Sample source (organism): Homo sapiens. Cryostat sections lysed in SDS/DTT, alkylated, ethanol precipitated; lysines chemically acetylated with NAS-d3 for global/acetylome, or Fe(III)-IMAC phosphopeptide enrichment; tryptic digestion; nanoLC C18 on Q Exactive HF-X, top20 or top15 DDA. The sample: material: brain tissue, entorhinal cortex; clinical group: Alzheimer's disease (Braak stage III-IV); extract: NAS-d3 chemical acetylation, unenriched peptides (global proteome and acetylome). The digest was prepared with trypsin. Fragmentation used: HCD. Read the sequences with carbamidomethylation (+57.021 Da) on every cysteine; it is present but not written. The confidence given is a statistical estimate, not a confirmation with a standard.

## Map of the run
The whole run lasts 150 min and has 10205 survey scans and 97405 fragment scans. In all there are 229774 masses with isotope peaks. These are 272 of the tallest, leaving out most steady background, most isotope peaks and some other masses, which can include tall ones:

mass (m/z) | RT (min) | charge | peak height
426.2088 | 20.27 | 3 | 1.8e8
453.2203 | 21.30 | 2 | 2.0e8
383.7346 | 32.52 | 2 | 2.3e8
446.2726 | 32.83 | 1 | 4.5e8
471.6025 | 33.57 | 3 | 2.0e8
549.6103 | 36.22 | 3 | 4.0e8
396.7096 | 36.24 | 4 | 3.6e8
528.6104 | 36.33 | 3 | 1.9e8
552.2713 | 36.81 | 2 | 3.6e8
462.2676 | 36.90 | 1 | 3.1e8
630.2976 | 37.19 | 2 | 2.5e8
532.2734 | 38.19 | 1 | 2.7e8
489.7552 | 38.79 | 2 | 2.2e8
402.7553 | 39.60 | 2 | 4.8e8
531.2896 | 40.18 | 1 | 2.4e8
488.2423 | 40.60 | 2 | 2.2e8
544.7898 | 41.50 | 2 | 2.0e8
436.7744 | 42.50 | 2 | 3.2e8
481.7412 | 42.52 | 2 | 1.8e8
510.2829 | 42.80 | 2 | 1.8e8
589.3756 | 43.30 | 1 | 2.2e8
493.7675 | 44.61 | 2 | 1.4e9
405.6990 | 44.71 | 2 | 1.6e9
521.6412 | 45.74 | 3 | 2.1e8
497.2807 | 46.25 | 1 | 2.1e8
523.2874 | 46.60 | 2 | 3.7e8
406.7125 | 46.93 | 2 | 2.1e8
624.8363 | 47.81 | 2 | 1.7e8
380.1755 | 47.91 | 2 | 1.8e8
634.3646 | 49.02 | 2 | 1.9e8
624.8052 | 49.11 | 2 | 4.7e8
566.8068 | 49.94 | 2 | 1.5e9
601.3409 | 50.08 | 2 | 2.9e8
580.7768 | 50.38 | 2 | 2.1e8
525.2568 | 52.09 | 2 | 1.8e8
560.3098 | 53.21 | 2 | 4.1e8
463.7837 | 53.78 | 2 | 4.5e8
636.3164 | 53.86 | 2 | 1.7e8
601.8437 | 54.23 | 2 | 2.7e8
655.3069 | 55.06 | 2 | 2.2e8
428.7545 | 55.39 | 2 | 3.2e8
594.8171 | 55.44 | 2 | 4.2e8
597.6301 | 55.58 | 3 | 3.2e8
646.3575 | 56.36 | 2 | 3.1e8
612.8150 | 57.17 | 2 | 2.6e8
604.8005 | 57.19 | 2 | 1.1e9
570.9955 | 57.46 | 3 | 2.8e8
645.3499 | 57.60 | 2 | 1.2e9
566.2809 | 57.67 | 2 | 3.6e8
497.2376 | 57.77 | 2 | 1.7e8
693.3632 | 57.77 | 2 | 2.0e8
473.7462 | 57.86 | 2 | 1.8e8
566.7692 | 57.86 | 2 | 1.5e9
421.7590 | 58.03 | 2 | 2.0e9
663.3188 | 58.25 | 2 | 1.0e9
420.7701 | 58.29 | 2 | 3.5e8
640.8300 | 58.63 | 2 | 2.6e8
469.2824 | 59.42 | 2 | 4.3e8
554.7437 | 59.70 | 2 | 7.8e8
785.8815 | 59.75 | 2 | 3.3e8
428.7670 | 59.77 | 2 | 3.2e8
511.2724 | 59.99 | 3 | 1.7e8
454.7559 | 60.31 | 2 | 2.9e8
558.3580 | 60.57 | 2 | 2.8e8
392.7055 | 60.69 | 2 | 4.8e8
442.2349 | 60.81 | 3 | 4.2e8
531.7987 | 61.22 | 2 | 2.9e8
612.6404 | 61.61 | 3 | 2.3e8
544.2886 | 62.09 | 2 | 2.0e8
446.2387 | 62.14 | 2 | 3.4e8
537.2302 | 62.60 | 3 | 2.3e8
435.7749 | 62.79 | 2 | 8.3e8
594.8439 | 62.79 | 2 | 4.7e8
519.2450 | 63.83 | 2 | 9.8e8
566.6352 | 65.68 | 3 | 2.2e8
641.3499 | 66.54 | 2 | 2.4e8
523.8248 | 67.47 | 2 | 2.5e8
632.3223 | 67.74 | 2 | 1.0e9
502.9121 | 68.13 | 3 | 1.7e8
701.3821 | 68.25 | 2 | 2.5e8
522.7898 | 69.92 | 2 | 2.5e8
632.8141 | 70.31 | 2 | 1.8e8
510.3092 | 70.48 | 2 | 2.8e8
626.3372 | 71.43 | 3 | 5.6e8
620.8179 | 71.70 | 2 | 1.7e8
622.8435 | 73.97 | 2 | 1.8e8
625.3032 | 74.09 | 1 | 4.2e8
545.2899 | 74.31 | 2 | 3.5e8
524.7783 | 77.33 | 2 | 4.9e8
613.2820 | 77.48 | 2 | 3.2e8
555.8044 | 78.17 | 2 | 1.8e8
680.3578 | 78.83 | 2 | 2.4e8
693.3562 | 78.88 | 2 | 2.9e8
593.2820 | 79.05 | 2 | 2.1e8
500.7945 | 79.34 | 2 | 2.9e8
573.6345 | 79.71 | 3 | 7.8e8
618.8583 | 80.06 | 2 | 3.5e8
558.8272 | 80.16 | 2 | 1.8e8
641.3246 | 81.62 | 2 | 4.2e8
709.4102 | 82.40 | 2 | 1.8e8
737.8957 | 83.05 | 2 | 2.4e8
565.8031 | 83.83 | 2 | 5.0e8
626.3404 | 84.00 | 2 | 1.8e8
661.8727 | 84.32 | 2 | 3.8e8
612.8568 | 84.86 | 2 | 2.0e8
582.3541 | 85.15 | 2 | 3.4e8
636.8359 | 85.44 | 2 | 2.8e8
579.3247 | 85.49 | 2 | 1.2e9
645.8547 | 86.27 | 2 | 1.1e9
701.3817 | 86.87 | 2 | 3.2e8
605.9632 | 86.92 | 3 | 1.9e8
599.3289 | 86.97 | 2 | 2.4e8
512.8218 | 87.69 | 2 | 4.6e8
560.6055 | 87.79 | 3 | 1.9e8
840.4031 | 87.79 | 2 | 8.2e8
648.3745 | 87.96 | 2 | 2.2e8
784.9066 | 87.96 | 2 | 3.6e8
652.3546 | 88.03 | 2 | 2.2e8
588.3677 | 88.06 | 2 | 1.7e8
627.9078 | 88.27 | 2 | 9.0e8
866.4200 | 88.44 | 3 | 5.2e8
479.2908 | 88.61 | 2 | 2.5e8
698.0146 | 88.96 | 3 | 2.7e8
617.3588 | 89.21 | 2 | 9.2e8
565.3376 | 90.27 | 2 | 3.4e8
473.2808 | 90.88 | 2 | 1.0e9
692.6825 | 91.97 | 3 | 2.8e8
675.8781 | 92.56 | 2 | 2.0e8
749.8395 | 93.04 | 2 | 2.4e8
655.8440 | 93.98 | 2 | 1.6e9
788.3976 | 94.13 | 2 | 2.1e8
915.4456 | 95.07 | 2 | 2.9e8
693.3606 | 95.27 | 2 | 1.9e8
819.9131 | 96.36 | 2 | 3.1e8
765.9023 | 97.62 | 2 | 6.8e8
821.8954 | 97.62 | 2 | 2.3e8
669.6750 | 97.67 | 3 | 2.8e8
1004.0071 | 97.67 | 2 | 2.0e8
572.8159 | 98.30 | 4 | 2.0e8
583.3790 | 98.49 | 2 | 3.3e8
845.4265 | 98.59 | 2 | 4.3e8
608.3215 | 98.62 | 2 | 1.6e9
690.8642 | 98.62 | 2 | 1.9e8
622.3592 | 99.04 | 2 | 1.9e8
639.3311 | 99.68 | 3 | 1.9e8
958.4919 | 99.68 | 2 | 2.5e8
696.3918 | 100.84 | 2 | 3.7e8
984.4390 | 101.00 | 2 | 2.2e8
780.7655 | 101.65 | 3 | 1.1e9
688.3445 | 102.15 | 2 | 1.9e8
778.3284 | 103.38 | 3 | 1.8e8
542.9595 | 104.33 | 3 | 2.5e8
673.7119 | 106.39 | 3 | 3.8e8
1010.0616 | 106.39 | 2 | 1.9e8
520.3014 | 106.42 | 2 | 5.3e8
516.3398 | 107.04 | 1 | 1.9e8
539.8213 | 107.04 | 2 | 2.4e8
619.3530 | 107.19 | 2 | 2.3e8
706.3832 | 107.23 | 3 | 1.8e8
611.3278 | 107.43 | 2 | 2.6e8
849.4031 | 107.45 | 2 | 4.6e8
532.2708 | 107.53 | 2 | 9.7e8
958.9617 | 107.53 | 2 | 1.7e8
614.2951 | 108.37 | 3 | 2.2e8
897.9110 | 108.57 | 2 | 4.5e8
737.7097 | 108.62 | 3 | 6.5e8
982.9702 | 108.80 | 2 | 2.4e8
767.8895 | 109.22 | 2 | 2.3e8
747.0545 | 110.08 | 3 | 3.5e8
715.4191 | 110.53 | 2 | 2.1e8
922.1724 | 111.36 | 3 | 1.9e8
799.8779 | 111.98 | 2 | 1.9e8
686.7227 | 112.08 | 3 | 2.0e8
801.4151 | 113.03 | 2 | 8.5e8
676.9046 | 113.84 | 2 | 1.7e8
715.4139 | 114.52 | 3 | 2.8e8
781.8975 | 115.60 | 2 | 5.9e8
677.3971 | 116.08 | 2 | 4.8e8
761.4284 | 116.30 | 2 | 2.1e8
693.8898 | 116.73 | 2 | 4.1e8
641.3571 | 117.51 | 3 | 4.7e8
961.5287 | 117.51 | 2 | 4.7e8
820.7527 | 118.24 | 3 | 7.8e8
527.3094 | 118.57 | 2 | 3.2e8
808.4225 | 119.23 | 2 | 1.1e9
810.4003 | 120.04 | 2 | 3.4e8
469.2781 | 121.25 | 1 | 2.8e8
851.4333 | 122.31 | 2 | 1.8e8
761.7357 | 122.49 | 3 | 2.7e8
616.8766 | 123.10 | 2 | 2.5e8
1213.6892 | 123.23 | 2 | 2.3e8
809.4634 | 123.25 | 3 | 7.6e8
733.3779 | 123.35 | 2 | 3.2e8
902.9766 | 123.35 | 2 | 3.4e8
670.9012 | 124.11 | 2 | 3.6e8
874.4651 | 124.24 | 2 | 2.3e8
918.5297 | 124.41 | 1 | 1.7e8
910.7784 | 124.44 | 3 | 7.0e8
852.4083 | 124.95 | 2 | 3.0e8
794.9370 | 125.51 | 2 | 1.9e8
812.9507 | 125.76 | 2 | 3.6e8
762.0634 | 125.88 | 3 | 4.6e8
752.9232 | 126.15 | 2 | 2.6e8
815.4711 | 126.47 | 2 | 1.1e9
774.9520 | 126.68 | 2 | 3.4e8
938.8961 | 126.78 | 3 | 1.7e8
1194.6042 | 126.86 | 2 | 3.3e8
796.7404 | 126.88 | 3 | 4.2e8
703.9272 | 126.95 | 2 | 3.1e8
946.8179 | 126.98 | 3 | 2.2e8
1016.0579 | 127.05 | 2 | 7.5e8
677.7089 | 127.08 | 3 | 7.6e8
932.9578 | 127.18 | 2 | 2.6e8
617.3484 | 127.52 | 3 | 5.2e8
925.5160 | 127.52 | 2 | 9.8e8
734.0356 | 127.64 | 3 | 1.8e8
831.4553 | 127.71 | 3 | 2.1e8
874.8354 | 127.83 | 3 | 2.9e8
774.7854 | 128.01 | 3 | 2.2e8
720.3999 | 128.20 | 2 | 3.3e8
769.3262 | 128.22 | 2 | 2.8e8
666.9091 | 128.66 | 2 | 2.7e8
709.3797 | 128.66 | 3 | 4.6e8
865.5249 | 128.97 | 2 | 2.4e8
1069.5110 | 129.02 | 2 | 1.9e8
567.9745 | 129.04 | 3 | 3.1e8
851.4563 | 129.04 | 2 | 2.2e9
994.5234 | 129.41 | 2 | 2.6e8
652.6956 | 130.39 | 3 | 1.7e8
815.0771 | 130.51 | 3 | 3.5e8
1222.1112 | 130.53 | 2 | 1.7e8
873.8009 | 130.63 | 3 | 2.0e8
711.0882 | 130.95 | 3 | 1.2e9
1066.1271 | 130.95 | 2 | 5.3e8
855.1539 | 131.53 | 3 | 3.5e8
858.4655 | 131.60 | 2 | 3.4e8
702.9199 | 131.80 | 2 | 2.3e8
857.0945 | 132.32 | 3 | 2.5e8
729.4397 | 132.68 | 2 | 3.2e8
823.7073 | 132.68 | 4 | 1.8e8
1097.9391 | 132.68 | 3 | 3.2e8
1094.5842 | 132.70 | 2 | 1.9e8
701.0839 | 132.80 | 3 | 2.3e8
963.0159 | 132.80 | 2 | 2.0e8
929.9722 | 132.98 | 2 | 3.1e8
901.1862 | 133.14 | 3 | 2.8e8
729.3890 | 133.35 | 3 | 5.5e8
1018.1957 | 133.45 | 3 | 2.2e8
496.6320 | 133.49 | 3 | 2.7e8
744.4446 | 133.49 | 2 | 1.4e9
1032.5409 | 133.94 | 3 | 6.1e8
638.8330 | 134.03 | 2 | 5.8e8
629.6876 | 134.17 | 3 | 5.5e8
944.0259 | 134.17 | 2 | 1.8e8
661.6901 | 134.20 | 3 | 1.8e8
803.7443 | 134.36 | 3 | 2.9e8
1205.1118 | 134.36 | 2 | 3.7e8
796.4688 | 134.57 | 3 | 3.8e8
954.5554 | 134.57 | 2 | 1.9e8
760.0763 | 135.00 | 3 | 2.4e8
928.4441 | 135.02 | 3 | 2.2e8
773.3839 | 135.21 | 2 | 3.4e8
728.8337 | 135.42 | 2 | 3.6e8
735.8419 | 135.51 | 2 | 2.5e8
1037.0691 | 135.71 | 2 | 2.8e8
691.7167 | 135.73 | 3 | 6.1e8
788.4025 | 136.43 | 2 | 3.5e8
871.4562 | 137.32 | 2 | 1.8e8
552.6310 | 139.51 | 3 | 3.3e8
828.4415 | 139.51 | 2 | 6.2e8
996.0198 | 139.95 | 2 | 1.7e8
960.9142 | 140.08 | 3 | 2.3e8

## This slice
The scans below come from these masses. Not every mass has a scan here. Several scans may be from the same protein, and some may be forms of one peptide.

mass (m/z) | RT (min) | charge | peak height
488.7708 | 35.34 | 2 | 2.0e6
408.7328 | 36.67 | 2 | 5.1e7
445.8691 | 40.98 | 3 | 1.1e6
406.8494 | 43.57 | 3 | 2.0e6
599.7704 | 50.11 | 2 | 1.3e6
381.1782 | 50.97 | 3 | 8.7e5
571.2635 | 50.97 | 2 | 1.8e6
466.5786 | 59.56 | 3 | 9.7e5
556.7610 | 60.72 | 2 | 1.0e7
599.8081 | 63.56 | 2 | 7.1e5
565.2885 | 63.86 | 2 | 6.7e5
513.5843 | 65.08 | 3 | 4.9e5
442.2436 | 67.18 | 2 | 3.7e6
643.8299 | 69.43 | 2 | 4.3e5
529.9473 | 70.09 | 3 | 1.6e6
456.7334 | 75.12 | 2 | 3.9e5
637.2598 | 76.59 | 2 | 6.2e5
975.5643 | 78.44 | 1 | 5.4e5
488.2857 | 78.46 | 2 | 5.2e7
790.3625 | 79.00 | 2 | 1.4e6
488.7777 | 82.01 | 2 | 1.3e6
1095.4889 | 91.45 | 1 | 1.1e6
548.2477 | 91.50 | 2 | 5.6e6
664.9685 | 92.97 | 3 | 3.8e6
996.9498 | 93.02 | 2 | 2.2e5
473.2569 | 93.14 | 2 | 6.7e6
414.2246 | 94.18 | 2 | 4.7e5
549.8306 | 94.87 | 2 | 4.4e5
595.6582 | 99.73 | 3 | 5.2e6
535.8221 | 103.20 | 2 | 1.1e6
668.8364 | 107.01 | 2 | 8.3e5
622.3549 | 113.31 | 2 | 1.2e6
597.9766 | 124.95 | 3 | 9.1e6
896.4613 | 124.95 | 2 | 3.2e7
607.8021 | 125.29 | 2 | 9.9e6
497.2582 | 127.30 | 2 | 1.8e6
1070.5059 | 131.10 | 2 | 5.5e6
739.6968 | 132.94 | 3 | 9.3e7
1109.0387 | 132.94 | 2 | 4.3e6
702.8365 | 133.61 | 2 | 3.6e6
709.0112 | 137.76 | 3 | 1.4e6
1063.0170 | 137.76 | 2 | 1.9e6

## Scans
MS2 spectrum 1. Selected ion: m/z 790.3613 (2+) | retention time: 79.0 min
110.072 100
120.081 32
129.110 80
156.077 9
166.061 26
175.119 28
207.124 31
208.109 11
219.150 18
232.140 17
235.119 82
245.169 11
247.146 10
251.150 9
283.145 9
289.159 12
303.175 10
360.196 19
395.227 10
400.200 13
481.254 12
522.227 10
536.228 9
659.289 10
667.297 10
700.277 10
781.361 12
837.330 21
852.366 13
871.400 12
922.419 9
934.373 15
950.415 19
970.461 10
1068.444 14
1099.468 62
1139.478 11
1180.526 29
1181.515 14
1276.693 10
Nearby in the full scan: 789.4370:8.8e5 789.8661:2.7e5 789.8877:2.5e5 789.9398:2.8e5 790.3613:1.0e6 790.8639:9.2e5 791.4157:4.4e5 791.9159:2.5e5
Hits:
#1 VFPHPQDCAQHLM	0.50
Protein: Tenascin-R (TNR, Q92752), if the peptide is right
Peak identities: y3 400.200, y9 1099.468, y11++ 667.297, b2 247.146, b4 481.254, b10 1180.526, b11++ 659.289, a2 219.150, parent-H2O++ 781.361, int. PQDCAQ 700.277, H immonium 110.072, F immonium 120.081

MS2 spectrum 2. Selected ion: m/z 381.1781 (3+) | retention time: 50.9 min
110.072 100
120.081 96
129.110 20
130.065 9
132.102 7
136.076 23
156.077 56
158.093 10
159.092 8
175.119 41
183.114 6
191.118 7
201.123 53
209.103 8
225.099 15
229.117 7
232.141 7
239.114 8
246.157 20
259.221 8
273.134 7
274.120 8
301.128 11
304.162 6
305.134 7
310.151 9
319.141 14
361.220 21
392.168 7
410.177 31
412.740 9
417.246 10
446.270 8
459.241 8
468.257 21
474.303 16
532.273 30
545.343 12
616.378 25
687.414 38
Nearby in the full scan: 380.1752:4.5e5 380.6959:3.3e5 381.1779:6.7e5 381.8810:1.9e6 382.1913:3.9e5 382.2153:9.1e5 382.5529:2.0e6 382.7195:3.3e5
Hits:
#1 HSQGINWYH	0.98
Protein: Tenascin-R (TNR, Q92752)
Peak identities: y1 156.077, y2 319.141, b2 225.099, b4 410.177, y2-H2O 301.128, b4-H2O 392.168, b6-H2O++ 310.151, H immonium 110.072, Y immonium 136.076, W immonium 159.092

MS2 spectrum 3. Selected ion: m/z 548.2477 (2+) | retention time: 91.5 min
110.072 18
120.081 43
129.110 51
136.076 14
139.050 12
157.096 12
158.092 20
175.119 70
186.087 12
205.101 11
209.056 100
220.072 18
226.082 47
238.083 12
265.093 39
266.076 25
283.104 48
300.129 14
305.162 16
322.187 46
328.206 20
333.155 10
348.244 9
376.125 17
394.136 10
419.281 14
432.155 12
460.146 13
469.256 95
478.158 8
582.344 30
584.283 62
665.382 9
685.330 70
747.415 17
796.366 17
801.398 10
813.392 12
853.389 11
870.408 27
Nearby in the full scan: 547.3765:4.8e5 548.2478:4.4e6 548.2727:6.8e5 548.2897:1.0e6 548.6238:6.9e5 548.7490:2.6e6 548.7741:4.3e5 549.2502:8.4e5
Hits:
#1 (-17.03)-QNGQTDFFR	0.99
Protein: Tenascin-R (TNR, Q92752)
Peak identities: y1 175.119, y2 322.187, y3 469.256, y4 584.283, y5 685.330, y6 813.392, y7 870.408, b2 226.082, b3 283.104, y1-NH3 158.092, y2-NH3 305.162, y6-NH3 796.366, y7-NH3 853.389, b2-NH3 209.056, b3-H2O 265.093, b3-NH3 266.076, b4-NH3 394.136, int. GQ 186.087, int. NGQ 300.129, F immonium 120.081

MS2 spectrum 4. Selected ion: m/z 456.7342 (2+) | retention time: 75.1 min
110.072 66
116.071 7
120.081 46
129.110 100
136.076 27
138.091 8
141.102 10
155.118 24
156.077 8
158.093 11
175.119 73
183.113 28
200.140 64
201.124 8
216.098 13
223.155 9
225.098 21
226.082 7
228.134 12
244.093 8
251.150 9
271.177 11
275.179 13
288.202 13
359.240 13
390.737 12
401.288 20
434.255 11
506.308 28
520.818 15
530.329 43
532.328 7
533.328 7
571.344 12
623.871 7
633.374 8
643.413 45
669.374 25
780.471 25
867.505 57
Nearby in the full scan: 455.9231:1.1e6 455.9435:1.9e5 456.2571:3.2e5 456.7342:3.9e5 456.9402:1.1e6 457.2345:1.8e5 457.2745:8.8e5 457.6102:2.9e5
Hits:
#1 NEYFALR	0.99
Protein: Protocadherin gamma-C3 (PCDHGC3, Q9UN70)
Peak identities: y1 175.119, y2 288.202, y3 359.240, y4 506.308, y5 669.374, b2 244.093, y1-NH3 158.093, y2-NH3 271.177, b2-H2O 226.082, a2 216.098, F immonium 120.081, Y immonium 136.076

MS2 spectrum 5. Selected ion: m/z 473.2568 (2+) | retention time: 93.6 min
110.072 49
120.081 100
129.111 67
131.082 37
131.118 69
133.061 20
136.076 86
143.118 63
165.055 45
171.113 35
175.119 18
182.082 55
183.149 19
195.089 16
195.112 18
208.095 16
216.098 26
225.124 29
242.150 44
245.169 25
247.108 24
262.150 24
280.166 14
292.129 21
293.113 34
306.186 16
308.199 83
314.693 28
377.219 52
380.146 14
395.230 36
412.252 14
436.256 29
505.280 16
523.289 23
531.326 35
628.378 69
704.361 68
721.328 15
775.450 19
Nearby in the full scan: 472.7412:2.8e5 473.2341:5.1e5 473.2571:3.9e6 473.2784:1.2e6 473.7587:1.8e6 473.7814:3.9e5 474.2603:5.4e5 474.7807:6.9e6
Hits:
#1 LQPPLSQY	0.60
Protein: Tenascin-R (TNR, Q92752), if the peptide is right
Peak identities: y1 182.082, y6 704.361, b2 242.150, b4 436.256, y2-H2O 292.129, y2-NH3 293.113, y3-NH3 380.146, b2-NH3 225.124, b5-H2O 531.326, int. PPL 308.199, int. PPLS 395.230, int. PPLSQ 523.289, Y immonium 136.076

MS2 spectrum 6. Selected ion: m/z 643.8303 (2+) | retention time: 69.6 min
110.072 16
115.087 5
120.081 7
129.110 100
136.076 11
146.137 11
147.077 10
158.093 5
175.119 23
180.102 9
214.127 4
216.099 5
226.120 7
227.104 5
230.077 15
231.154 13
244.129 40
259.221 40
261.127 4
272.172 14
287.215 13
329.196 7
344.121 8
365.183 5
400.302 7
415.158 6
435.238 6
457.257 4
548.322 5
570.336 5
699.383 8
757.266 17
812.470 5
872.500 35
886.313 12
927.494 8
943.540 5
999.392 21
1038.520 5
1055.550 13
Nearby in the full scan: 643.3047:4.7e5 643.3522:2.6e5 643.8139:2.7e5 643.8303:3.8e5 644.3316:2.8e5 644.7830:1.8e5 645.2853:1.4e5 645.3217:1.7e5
Hits:
#1 NDNAPQVLYPR	0.99
Protein: Protocadherin gamma-C3 (PCDHGC3, Q9UN70)
Peak identities: y1 175.119, y2 272.172, y3 435.238, y4 548.322, y7 872.500, y8 943.540, b2 230.077, b3 344.121, b4 415.158, y1-NH3 158.093, Y immonium 136.076

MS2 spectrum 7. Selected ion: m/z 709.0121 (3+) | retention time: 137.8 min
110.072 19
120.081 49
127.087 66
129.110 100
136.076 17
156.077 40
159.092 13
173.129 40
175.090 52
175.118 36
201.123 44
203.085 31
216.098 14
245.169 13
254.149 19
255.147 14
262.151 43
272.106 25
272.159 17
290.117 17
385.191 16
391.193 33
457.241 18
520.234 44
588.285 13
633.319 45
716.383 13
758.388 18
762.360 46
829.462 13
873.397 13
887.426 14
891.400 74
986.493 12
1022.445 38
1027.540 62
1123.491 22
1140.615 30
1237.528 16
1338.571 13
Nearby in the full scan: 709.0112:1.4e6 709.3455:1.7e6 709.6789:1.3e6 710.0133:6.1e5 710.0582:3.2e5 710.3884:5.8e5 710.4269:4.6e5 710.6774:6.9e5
Hits:
#1 AMSIASILTNTMEELEESR	0.99
Protein: Sodium channel protein type 2 subunit alpha (SCN2A, Q99250)
Peak identities: y1 175.118, y2 262.151, y3 391.193, y4 520.234, y5 633.319, y6 762.360, y7 891.400, y8 1022.445, y9 1123.491, y10 1237.528, y11 1338.571, b2 203.085, b3 290.117, y7-H2O 873.397, b3-H2O 272.106, b4-H2O 385.191, a2 175.090, int. SI-CO 173.129, int. SI 201.123, int. TN 216.098, int. SIA-H2O 254.149, int. SIA 272.159

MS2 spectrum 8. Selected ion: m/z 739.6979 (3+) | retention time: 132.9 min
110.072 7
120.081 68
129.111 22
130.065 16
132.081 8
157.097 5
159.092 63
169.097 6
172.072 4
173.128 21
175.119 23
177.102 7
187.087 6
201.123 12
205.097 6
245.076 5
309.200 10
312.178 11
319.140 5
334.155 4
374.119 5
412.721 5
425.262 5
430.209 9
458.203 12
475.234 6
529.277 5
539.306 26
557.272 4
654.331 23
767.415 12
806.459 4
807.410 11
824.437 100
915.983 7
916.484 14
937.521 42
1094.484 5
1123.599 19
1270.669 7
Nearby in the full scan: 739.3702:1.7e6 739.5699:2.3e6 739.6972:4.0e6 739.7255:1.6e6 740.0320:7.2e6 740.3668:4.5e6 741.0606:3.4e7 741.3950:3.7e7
Hits:
#1 VGFGNVEDEFWLGLDNIHR	0.99
Protein: Tenascin-R (TNR, Q92752)
Peak identities: y1 175.119, y2 312.178, y3 425.262, y4 539.306, y5 654.331, y6 767.415, y7 824.437, y7++ 412.721, y8 937.521, y9 1123.599, y10 1270.669, b2 157.097, b5 475.234, b10 1094.484, y7-NH3 807.410, b5-NH3 458.203, b6-NH3 557.272, int. GN 172.072, int. GF-CO 177.102, int. GF 205.097, int. ED 245.076, int. FGN 319.140, int. FW 334.155, int. EDE 374.119, H immonium 110.072, F immonium 120.081, W immonium 159.092

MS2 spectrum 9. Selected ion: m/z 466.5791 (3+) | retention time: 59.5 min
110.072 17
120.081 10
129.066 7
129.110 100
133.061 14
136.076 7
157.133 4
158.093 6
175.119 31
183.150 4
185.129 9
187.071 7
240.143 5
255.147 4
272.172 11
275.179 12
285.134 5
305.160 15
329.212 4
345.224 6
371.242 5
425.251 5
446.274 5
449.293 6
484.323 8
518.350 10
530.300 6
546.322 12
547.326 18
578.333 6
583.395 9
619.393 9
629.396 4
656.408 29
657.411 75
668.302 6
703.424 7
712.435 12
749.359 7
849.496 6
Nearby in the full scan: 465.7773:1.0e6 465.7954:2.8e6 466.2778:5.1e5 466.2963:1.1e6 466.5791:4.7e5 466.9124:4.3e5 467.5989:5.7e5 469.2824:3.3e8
Hits:
#1 AGEQYHEVLVPR	0.99
Protein: Tenascin-R (TNR, Q92752)
Peak identities: y1 175.119, y2 272.172, y3 371.242, y4 484.323, y5 583.395, y6 712.435, y7 849.496, y7++ 425.251, b2 129.066, y1-NH3 158.093, y2-NH3 255.147, H immonium 110.072, Y immonium 136.076

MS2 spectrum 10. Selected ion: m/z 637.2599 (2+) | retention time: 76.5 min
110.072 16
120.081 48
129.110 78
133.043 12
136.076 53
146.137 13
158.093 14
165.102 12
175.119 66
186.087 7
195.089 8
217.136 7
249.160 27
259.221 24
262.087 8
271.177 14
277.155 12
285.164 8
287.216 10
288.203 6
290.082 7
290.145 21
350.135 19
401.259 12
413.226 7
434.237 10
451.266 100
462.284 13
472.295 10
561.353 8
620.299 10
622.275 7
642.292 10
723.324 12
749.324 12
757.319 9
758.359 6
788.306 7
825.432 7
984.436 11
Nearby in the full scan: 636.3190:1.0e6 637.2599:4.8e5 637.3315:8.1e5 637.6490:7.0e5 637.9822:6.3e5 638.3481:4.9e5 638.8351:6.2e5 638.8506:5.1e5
Hits:
#1 CENFTTCWR	0.99
Protein: Dystonin (DST, Q03001)
Peak identities: y1 175.119, y4 622.275, y5 723.324, y7 984.436, b2 290.082, y1-NH3 158.093, a1 133.043, a2 262.087, F immonium 120.081

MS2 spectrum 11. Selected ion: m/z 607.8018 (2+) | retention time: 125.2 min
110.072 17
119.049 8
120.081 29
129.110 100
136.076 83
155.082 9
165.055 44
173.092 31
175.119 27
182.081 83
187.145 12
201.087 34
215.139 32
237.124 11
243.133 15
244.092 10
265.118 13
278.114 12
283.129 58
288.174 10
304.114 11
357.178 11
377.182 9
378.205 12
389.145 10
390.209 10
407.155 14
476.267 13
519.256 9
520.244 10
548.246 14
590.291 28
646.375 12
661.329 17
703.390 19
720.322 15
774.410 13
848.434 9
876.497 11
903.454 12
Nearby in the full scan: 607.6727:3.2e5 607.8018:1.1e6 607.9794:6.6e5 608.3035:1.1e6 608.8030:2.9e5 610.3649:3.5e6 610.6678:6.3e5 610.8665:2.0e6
Hits:
#1 AEIENYVLTY	0.80
Protein: Tenascin-R (TNR, Q92752), if the peptide is right
Peak identities: y1 182.081, y2 283.129, b2 201.087, b6 720.322, y2-H2O 265.118, y3-H2O 378.205, a2 173.092, int. IEN 357.178, int. NYV 377.182, int. ENY-H2O 389.145, int. ENY 407.155, int. IENY 520.244, Y immonium 136.076

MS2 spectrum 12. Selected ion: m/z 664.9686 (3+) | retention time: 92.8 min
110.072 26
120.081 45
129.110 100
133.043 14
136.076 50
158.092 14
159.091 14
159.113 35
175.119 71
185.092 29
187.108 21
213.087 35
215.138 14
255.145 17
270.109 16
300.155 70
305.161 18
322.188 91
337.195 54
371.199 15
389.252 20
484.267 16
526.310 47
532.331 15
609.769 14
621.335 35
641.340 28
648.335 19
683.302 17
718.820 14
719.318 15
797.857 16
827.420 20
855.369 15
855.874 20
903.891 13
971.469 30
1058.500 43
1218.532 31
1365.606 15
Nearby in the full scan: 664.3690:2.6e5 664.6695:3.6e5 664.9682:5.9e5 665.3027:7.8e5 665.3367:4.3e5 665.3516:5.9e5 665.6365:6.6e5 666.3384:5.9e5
Hits:
#1 VSPDGTAFCSGSWDHTLR	0.99
Protein: Guanine nucleotide-binding protein subunit beta-5 (GNB5, O14775)
Peak identities: y1 175.119, y3 389.252, y4 526.310, y5 641.340, y6 827.420, y8 971.469, y9 1058.500, y10 1218.532, y10++ 609.769, y11 1365.606, y11++ 683.302, y12++ 718.820, y14++ 797.857, y15++ 855.369, y16++ 903.891, b2 187.108, y1-NH3 158.092, y4-NH3++ 255.145, a2 159.113, int. SP 185.092, int. PD 213.087, int. TL 215.138, int. PDG 270.109, H immonium 110.072, F immonium 120.081, C(cam) immonium 133.043, W immonium 159.091, y12++ iso1 719.318, y15++ iso1 855.874

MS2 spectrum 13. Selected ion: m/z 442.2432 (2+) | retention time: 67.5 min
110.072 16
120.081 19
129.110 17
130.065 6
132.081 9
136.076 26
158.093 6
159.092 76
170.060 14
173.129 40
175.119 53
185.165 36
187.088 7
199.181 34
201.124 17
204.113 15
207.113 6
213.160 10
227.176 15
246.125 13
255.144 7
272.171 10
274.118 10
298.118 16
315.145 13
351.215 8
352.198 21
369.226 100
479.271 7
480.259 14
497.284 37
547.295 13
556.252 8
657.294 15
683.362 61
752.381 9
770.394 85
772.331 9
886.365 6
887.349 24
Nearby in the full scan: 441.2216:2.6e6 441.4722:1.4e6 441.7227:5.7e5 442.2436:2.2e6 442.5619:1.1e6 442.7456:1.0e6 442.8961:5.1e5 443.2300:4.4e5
Hits:
#1 ISWQPPR	0.99
Protein: Tenascin-R (TNR, Q92752)
Peak identities: y1 175.119, y2 272.171, y3 369.226, y4 497.284, y5 683.362, y6 770.394, b2 201.124, y1-NH3 158.093, y2-NH3 255.144, y3-H2O 351.215, y3-NH3 352.198, y4-H2O 479.271, y4-NH3 480.259, y6-H2O 752.381, a2 173.129, int. SW-CO 246.125, int. SW 274.118, int. WQ 315.145, W immonium 159.092

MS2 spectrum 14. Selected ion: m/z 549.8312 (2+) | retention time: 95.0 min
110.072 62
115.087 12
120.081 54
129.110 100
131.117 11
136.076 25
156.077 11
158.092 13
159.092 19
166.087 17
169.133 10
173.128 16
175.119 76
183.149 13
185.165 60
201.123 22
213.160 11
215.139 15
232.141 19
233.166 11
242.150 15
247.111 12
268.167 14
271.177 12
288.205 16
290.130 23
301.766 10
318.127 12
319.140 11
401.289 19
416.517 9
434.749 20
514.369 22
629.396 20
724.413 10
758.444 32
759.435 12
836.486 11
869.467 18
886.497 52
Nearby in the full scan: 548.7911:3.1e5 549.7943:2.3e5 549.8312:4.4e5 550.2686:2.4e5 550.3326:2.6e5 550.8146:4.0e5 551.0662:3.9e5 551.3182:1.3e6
Hits:
#1 VLQEDILLR	0.99
Protein: Dystonin (DST, Q03001)
Peak identities: y1 175.119, y2 288.205, y3 401.289, y4 514.369, y5 629.396, y6 758.444, y7 886.497, b2 213.160, y1-NH3 158.092, y2-NH3 271.177, y7-NH3 869.467, y7-H2O++ 434.749, a2 185.165

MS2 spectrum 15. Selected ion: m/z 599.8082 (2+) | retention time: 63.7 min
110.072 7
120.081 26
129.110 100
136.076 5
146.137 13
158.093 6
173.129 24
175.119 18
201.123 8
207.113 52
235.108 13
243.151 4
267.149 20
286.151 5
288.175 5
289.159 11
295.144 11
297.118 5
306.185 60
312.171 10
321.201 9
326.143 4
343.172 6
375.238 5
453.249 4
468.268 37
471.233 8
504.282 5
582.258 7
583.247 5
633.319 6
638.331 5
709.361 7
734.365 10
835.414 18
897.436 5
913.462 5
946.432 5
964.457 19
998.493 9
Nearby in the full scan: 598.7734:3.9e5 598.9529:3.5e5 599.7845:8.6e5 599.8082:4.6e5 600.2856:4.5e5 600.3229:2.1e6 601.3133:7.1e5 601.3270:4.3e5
Hits:
#1 SITSTAFTTGGR	0.85
Protein: Tenascin-R (TNR, Q92752)
Peak identities: y1 175.119, y3 289.159, y6 638.331, y7 709.361, y9 897.436, y10 998.493, b2 201.123, y1-NH3 158.093, a2 173.129, F immonium 120.081

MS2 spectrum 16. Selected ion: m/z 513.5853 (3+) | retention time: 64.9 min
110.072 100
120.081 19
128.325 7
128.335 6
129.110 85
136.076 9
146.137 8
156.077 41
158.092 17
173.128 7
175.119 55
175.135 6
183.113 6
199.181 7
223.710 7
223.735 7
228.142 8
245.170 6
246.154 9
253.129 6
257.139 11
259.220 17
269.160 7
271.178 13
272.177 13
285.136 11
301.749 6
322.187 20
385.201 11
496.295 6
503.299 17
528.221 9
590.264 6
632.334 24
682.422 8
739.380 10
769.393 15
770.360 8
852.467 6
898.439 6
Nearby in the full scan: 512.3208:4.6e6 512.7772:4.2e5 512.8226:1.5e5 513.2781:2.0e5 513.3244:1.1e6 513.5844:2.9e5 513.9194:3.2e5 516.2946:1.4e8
Hits:
#1 HFNELEHELQSR	0.99
Protein: Autophagy-related protein 9A (ATG9A, Q7Z3C6)
Peak identities: y1 175.119, y4 503.299, y5 632.334, y6 769.393, y6++ 385.201, y7 898.439, b2 285.136, b4 528.221, y1-NH3 158.092, a2 257.139, H immonium 110.072, F immonium 120.081

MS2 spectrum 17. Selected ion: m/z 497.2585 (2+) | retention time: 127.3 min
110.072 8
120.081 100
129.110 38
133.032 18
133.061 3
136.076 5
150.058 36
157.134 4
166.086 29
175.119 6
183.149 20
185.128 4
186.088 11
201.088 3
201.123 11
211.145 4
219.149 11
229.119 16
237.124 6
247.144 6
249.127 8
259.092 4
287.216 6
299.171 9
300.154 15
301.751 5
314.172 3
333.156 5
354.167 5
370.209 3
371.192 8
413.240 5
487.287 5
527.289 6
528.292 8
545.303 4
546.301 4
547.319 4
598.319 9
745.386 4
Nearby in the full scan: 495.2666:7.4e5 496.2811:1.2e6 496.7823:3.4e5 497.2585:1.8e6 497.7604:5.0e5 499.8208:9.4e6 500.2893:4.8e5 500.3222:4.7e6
Hits:
#1 VEALGQFVM	0.99
Protein: Guanine nucleotide-binding protein subunit beta-5 (GNB5, O14775)
Peak identities: y1 150.058, y2 249.127, b2 229.119, b3 300.154, b4 413.240, b6 598.319, b7 745.386, a2 201.123, int. AL-CO 157.134, int. AL 185.128, int. GQ 186.088, int. EA 201.088, int. FV-CO 219.149, int. FV 247.144, int. LGQ 299.171, int. EAL 314.172, int. GQF 333.156, int. ALGQ 370.209, int. EALG 371.192, F immonium 120.081

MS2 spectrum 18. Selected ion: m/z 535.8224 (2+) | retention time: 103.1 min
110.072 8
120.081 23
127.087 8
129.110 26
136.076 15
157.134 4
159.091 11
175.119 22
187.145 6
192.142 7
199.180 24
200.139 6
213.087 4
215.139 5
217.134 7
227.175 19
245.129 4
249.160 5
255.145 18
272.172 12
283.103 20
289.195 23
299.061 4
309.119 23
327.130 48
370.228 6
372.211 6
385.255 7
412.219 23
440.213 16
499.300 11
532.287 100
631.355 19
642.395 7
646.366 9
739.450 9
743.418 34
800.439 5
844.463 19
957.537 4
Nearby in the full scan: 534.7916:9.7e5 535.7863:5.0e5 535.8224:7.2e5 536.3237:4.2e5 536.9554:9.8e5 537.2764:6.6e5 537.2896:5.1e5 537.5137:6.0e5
Hits:
#1 ILTPFNPIR	0.95
Protein: Sodium channel protein type 2 subunit alpha (SCN2A, Q99250) (or a close relative)
Peak identities: y1 175.119, y3 385.255, y4 499.300, y5 646.366, y6 743.418, y6++ 372.211, y7 844.463, b2 227.175, a2 199.180, F immonium 120.081

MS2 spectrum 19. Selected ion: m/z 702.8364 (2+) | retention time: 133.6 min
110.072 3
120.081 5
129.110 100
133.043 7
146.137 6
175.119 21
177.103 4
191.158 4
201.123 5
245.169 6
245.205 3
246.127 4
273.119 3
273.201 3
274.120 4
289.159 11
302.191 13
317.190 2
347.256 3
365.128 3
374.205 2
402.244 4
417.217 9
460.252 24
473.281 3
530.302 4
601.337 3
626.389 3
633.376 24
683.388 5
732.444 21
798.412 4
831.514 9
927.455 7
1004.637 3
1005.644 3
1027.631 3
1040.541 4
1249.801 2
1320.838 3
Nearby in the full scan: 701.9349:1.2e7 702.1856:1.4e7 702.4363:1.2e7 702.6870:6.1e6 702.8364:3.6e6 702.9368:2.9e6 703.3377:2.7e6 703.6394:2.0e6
Hits:
#1 GFCLEDFTFLR	0.99
Protein: Sodium channel protein type 2 subunit alpha (SCN2A, Q99250) (or a close relative)
Peak identities: y1 175.119, y5 683.388, y6 798.412, y7 927.455, y8 1040.541, b3 365.128, a2 177.103, F immonium 120.081, C(cam) immonium 133.043

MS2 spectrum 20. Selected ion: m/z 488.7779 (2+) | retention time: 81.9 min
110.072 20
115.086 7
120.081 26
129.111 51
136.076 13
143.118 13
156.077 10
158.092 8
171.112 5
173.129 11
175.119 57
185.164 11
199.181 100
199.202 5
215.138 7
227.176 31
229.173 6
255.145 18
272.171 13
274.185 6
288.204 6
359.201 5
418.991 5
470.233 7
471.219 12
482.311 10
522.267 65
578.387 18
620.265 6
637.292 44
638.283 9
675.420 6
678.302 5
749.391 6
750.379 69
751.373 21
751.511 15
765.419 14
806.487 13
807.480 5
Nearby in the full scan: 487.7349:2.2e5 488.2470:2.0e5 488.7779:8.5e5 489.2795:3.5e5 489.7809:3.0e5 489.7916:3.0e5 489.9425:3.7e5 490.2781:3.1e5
Hits:
#1 LILN(+0.98)YSPR	0.99
Protein: Tenascin-R (TNR, Q92752)
Peak identities: y1 175.119, y2 272.171, y3 359.201, y4 522.267, y5 637.292, y6 750.379, b2 227.176, y1-NH3 158.092, y2-NH3 255.145, y5-NH3 620.265, a2 199.181, Y immonium 136.076

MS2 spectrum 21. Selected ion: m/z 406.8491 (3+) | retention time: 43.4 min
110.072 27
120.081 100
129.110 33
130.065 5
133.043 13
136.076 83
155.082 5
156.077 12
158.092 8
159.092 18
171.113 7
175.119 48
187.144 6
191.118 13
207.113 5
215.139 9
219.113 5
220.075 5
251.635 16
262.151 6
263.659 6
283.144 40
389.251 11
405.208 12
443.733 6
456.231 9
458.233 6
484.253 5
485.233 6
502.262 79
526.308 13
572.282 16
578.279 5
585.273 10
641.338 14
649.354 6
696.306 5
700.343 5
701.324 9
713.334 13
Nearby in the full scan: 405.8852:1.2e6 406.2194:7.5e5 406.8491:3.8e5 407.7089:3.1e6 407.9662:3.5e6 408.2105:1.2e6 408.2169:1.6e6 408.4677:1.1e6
Against scan 12, the neutral mass is about 774.36 Da lighter. Recurring here: scan 12's y1, y3, y4 and y5.
Hits:
#1 CSGSWDHTLR	0.80
Protein: Guanine nucleotide-binding protein subunit beta-5 (GNB5, O14775), if the peptide is right
Peak identities: y1 175.119, y3 389.251, y4 526.308, y4++ 263.659, y5 641.338, y1-NH3 158.092, y6-H2O++ 405.208, a1 133.043, a2 220.075, H immonium 110.072, W immonium 159.092

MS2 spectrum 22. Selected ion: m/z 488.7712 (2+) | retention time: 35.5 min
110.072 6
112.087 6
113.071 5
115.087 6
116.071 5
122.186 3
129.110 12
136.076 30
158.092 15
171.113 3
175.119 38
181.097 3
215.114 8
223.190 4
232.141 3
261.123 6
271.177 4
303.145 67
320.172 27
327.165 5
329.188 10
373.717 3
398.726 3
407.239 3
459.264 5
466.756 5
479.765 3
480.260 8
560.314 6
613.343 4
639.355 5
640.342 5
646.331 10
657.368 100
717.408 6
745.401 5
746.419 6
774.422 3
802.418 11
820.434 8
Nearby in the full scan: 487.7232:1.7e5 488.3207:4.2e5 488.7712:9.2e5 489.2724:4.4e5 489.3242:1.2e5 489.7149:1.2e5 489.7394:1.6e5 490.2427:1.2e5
Hits:
#1 YRPTQVGR	0.99
Protein: Tenascin-R (TNR, Q92752)
Peak identities: y1 175.119, y2 232.141, y4 459.264, y5 560.314, y6 657.368, y6++ 329.188, y7++ 407.239, b2 320.172, b5 646.331, b6 745.401, b7 802.418, y1-NH3 158.092, y2-NH3 215.114, y6-H2O 639.355, y6-NH3 640.342, y7-NH3++ 398.726, b2-NH3 303.145, a6 717.408, a7 774.422, parent-H2O++ 479.765, parent-NH3++ 480.260, int. PTQ 327.165, R-NH3 immonium 112.087, Y immonium 136.076

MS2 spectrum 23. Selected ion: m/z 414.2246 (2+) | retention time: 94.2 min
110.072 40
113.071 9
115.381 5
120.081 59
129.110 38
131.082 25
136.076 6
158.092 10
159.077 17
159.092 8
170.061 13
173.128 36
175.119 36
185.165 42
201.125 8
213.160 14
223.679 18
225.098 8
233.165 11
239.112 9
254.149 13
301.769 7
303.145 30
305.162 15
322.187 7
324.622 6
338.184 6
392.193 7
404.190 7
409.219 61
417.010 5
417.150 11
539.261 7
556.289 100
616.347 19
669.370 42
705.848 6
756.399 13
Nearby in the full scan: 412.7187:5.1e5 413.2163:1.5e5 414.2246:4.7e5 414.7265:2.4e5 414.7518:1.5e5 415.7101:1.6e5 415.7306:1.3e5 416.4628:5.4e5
Hits:
#1 ASLFSFR	0.99
Protein: Sodium channel protein type 2 subunit alpha (SCN2A, Q99250) (or a close relative)
Peak identities: y1 175.119, y2 322.187, y3 409.219, y4 556.289, y5 669.370, y6 756.399, b2 159.077, y1-NH3 158.092, y2-NH3 305.162, y3-NH3 392.193, y4-NH3 539.261, b3-H2O 254.149, a2 131.082, int. SL-CO 173.128, int. SL 201.125, F immonium 120.081

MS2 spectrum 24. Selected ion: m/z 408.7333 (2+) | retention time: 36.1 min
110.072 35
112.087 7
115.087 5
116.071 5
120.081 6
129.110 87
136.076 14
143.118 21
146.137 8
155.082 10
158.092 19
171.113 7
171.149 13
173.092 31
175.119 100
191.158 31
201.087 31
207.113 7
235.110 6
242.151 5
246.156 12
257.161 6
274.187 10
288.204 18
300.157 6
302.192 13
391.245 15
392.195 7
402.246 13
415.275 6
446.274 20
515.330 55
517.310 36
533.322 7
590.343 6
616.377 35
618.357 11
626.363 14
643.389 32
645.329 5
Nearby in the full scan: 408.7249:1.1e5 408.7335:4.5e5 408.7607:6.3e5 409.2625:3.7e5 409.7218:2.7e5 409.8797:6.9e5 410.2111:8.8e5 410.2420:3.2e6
Hits:
#1 AEVASALR	0.80
Protein: Autophagy-related protein 9A (ATG9A, Q7Z3C6), if the peptide is right
Peak identities: y1 175.119, y2 288.204, y4 446.274, y5 517.310, y6 616.377, b2 201.087, b3 300.157, y1-NH3 158.092, a2 173.092, R-NH3 immonium 112.087

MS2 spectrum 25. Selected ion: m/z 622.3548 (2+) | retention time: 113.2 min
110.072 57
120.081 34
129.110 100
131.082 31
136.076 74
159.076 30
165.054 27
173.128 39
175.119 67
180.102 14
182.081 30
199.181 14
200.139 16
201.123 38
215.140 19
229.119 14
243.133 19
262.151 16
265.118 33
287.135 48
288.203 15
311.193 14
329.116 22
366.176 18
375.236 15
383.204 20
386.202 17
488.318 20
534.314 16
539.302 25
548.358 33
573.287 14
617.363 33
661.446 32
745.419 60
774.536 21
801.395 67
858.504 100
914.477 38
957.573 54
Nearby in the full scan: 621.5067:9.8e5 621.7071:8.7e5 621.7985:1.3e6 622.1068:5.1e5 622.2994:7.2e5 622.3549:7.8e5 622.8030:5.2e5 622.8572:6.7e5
Hits:
#1 SAQVLQELLSR	0.99
Protein: Tenascin-R (TNR, Q92752)
Peak identities: y1 175.119, y2 262.151, y3 375.236, y4 488.318, y5 617.363, y6 745.419, y7 858.504, y8 957.573, b2 159.076, b3 287.135, b4 386.202, y9-H2O++ 534.314, a2 131.082

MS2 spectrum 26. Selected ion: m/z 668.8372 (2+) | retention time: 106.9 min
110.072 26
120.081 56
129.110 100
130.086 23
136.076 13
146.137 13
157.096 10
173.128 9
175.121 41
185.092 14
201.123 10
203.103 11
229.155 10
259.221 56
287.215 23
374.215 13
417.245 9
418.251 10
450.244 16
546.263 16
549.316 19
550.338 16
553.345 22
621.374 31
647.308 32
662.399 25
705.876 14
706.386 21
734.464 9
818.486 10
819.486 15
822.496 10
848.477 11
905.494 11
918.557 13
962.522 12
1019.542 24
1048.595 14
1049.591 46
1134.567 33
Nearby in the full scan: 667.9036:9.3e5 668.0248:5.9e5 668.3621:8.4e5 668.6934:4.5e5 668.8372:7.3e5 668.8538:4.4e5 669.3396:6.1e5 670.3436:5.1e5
Hits:
#1 TTDGGGWIVFQR	0.99
Protein: Tenascin-R (TNR, Q92752)
Peak identities: y1 175.121, y3 450.244, y4 549.316, y5 662.399, y6 848.477, y7 905.494, y8 962.522, y9 1019.542, y10 1134.567, b2 203.103, b2-H2O 185.092, F immonium 120.081

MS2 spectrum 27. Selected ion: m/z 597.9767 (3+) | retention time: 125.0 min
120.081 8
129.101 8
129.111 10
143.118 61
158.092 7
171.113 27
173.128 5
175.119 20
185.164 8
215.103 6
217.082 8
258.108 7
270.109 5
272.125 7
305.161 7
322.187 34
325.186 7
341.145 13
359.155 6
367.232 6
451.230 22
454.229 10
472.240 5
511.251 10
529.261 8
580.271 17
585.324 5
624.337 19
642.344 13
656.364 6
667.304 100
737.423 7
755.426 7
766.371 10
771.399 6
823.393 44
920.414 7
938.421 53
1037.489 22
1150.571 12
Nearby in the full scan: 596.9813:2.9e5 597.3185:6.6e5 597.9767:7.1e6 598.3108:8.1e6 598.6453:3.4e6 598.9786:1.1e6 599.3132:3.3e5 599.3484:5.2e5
Hits:
#1 AVAGETILVDGVSEEFR	0.99
Protein: Tenascin-R (TNR, Q92752)
Peak identities: y1 175.119, y2 322.187, y3 451.230, y4 580.271, y5 667.304, y6 766.371, y7 823.393, y8 938.421, y9 1037.489, y10 1150.571, b2 171.113, b6 529.261, b7 642.344, b8 755.426, y1-NH3 158.092, y2-NH3 305.161, y8-H2O 920.414, b6-H2O 511.251, b7-H2O 624.337, b8-H2O 737.423, a2 143.118, int. VD 215.103, int. SE 217.082, int. AGE 258.108, int. VDG 272.125, int. AGET 359.155, F immonium 120.081

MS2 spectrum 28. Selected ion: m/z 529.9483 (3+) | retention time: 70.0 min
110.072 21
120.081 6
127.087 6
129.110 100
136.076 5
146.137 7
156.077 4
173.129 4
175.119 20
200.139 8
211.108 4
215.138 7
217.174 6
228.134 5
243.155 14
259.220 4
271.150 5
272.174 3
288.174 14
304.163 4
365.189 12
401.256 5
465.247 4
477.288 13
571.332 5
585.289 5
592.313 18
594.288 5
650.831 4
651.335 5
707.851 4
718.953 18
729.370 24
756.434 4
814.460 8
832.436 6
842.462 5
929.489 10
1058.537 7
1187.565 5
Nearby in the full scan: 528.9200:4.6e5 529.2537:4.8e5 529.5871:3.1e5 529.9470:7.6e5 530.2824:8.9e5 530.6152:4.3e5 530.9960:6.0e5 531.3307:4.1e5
Hits:
#1 KAAKAGLSQS(+79.97)LFER picked at isotope +2	0.15
#2 KAAKAGLS(+79.97)QSLFER picked at isotope +2	0.10
The doubt is over which residue is modified.
Protein: Regulator of nonsense transcripts 1 (UPF1, Q92900), if the peptide is right
Peak identities under the best match: y1 175.119, y2 304.163, y10 1187.565, y10++ 594.288, y13++ 729.370, b2 200.139, b3-H2O++ 127.087, F immonium 120.081

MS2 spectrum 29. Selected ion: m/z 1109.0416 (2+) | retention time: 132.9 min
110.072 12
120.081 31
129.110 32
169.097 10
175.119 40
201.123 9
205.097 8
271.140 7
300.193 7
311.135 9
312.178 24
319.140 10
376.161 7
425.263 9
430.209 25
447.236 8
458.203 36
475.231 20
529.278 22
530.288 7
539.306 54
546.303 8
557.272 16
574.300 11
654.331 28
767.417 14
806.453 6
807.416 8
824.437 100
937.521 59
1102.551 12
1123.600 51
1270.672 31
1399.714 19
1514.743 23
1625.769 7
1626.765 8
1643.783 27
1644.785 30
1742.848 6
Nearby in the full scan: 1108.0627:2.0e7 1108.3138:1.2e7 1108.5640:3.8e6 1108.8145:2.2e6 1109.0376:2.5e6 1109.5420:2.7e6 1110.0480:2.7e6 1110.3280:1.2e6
Same neutral mass as scan 8, at another charge and at about the same time. Recurring here: scan 8's y3, y4, y5, y6, y7, y8, y9 and y10.
Hits:
#1 VGFGNVEDEFWLGLDNIHR	0.99
Protein: Tenascin-R (TNR, Q92752)
Peak identities: y1 175.119, y2 312.178, y3 425.263, y4 539.306, y5 654.331, y6 767.417, y7 824.437, y8 937.521, y9 1123.600, y10 1270.672, y11 1399.714, y12 1514.743, y13 1643.783, y14 1742.848, b5 475.231, b6 574.300, y7-NH3 807.416, y13-H2O 1625.769, y13-NH3 1626.765, b5-NH3 458.203, b6-NH3 557.272, a5 447.236, a6 546.303, int. GF 205.097, int. GNV 271.140, int. FGN 319.140, int. GFGN 376.161, H immonium 110.072, F immonium 120.081, y13 iso1 1644.785

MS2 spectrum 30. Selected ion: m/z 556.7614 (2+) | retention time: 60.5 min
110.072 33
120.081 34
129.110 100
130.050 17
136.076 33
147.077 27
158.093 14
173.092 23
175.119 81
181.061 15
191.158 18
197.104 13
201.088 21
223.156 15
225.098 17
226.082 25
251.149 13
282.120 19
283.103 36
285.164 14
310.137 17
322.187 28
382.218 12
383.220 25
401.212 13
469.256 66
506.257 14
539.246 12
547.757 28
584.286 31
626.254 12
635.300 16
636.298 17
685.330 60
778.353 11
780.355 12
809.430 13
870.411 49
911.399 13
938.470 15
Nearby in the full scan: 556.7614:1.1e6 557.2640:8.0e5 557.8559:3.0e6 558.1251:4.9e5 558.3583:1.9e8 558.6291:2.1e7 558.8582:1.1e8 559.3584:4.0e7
Relative to scan 3, the neutral mass is about 17.03 Da heavier. The peaks in common include that scan's y1, y2, y3, y4, y5 and y7.
Hits:
#1 QNGQTDFFR	0.99
Protein: Tenascin-R (TNR, Q92752)
Peak identities: y1 175.119, y2 322.187, y3 469.256, y4 584.286, y5 685.330, y7 870.411, y1-NH3 158.093, b2-H2O 225.098, b2-NH3 226.082, b3-H2O 282.120, b3-NH3 283.103, b6-H2O 626.254, parent-H2O++ 547.757, F immonium 120.081

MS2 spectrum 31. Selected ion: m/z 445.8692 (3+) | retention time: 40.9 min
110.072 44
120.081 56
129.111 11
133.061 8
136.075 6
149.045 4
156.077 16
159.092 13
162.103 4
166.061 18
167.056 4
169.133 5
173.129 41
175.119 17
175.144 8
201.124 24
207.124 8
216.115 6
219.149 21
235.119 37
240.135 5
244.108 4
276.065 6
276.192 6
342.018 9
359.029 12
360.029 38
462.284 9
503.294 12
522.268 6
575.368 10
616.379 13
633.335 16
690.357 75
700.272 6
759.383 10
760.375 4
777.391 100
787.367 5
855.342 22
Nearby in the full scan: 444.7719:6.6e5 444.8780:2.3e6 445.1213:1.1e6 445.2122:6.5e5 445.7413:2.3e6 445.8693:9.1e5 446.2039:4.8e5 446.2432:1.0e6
Hits:
#1 VFPHPQDCAQH	0.40
Protein: Tenascin-R (TNR, Q92752), if the peptide is right
Peak identities: y1 156.077, y7 855.342, a2 219.149, int. PQDCAQ 700.272, H immonium 110.072, F immonium 120.081

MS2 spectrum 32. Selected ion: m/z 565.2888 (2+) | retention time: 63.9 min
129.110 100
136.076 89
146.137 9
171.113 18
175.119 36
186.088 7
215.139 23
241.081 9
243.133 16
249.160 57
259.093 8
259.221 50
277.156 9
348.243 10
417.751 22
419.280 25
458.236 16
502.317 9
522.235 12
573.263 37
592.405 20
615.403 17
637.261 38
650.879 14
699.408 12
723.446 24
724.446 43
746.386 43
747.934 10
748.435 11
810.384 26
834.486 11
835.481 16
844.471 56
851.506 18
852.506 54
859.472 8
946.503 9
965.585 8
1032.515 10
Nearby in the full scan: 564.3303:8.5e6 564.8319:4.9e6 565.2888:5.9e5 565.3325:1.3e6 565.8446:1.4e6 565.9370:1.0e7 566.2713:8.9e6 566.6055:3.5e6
Hits:
#1 PGGSSVEMLPR	0.40
Protein: Protocadherin gamma-C3 (PCDHGC3, Q9UN70), if the peptide is right
Peak identities: y1 175.119, y10 1032.515

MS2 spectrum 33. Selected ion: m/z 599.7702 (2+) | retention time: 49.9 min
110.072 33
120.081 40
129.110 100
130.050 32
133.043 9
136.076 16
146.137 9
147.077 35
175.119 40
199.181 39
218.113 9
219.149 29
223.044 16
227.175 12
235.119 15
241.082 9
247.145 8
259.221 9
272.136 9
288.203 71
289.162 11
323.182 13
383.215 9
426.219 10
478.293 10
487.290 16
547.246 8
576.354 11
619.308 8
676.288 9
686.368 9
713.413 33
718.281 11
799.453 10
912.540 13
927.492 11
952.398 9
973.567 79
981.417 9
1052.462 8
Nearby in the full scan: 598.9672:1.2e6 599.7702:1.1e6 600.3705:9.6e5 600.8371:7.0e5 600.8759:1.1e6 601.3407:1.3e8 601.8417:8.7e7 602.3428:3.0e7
Hits:
#1 VFPHPQDCAQ	0.55
Protein: Tenascin-R (TNR, Q92752), if the peptide is right
Peak identities: y1 147.077, y2 218.113, y6 718.281, y8 952.398, b2 247.145, b8 981.417, b9 1052.462, y1-NH3 130.050, a2 219.149, H immonium 110.072, F immonium 120.081, C(cam) immonium 133.043

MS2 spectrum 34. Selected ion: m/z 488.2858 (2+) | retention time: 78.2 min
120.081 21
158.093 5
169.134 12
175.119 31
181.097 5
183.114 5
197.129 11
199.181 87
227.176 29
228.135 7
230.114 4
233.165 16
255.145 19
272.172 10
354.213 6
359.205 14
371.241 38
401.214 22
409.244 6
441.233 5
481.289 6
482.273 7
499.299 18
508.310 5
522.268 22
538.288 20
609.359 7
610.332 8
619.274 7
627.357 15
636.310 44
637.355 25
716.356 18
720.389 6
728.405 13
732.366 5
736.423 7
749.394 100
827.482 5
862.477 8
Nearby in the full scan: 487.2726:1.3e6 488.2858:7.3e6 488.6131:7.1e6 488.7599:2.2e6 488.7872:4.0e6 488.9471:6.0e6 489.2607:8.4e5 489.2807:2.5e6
Relative to scan 20, the neutral mass is about 0.98 Da lighter. Recurring here: scan 20's b2, y1, y2, y3 and y4. Moved by the same mass: scan 20's y5 to 636.310, y6 to 749.394.
Hits:
#1 LILNYSPR	0.99
Protein: Tenascin-R (TNR, Q92752)
Peak identities: y1 175.119, y2 272.172, y3 359.205, y4 522.268, y5 636.310, y6 749.394, y7 862.477, b2 227.176, y1-NH3 158.093, y2-NH3 255.145, y6-NH3 732.366, a2 199.181, int. LN 228.135
Probably co-isolated: VPPTLEVTQQPVR, charge 3, m/z 488.61; its peaks: b2 197.129, y3 371.241, y4 499.299, b5 508.310, y5 627.357, b6 637.355, y6 728.405, b7 736.423

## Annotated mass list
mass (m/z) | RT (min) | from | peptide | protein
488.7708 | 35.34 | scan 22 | YRPTQVGR | TNR
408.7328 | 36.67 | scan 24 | AEVASALR (uncertain) | ATG9A, if the peptide is right
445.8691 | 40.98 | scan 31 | VFPHPQDCAQH (only a guess) | TNR, if the peptide is right
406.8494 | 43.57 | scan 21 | CSGSWDHTLR (uncertain) | GNB5, if the peptide is right
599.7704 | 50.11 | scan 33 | VFPHPQDCAQ (uncertain) | TNR, if the peptide is right
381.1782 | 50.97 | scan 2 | HSQGINWYH | TNR
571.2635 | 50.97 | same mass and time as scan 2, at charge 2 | HSQGINWYH | TNR
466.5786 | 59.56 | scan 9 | AGEQYHEVLVPR | TNR
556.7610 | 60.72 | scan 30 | QNGQTDFFR | TNR
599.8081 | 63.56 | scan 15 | SITSTAFTTGGR | TNR
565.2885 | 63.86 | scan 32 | PGGSSVEMLPR (only a guess) | PCDHGC3, if the peptide is right
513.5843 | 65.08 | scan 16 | HFNELEHELQSR | ATG9A
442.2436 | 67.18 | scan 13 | ISWQPPR | TNR
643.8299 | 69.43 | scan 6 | NDNAPQVLYPR | PCDHGC3
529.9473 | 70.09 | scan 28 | KAAKAGLSQS(+79.97)LFER picked at isotope +2 (only a guess) | UPF1, if the peptide is right
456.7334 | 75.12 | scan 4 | NEYFALR | PCDHGC3
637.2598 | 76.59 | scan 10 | CENFTTCWR | DST
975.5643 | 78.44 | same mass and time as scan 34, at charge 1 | LILNYSPR | TNR
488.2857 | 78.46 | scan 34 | LILNYSPR | TNR
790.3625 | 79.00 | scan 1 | VFPHPQDCAQHLM (only a guess) | TNR, if the peptide is right
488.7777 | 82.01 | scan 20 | LILN(+0.98)YSPR | TNR
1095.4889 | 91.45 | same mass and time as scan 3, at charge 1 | (-17.03)-QNGQTDFFR | TNR
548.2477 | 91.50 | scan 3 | (-17.03)-QNGQTDFFR | TNR
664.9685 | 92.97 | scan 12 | VSPDGTAFCSGSWDHTLR | GNB5
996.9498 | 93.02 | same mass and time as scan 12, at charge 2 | VSPDGTAFCSGSWDHTLR | GNB5
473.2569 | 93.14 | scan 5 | LQPPLSQY (uncertain) | TNR, if the peptide is right
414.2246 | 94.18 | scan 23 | ASLFSFR | SCN2A (or a close relative)
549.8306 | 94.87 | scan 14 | VLQEDILLR | DST
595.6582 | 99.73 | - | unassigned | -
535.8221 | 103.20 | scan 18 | ILTPFNPIR | SCN2A (or a close relative)
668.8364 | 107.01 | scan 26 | TTDGGGWIVFQR | TNR
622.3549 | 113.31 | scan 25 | SAQVLQELLSR | TNR
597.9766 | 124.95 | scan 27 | AVAGETILVDGVSEEFR | TNR
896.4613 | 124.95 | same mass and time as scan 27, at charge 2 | AVAGETILVDGVSEEFR | TNR
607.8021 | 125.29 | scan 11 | AEIENYVLTY (uncertain) | TNR, if the peptide is right
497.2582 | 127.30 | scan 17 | VEALGQFVM | GNB5
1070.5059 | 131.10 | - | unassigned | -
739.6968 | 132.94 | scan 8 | VGFGNVEDEFWLGLDNIHR | TNR
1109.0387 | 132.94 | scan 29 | VGFGNVEDEFWLGLDNIHR | TNR
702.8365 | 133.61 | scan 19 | GFCLEDFTFLR | SCN2A (or a close relative)
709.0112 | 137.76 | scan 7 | AMSIASILTNTMEELEESR | SCN2A
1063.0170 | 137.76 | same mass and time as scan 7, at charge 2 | AMSIASILTNTMEELEESR | SCN2A

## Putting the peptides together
- Scans 2, 3, 8, 9, 13, 15, 20, 22, 25, 26, 27, 29, 30 and 34: 11 peptides of Tenascin-R (TNR, Q92752). These scans cover residues 130-140, 632-643, 804-811, 898-905, 991-1007, 1059-1065, 1119-1130, 1171-1182, 1184-1192, 1199-1217 and 1317-1325 of its 1358 residues. Scans 1, 5, 11, 31 and 33 may belong here too.
- Scans 4 and 6: 2 peptides of Protocadherin gamma-C3 (PCDHGC3, Q9UN70). These scans cover residues 177-183 and 561-571 of its 934 residues. Scan 32 may belong here too.
- Scans 7, 18, 19 and 23: 4 peptides of Sodium channel protein type 2 subunit alpha (SCN2A, Q99250). These scans cover residues 111-119, 178-188, 575-581 and 704-722 of its 2005 residues. 3 of the peptides could also come from a close relative.
- Scans 10 and 14: 2 peptides of Dystonin (DST, Q03001). These scans cover residues 173-181 and 5655-5663 of its 7570 residues.
- Scans 12 and 17: 2 peptides of Guanine nucleotide-binding protein subunit beta-5 (GNB5, O14775). These scans cover residues 87-95 and 375-392 of its 395 residues. Scan 21 may belong here too.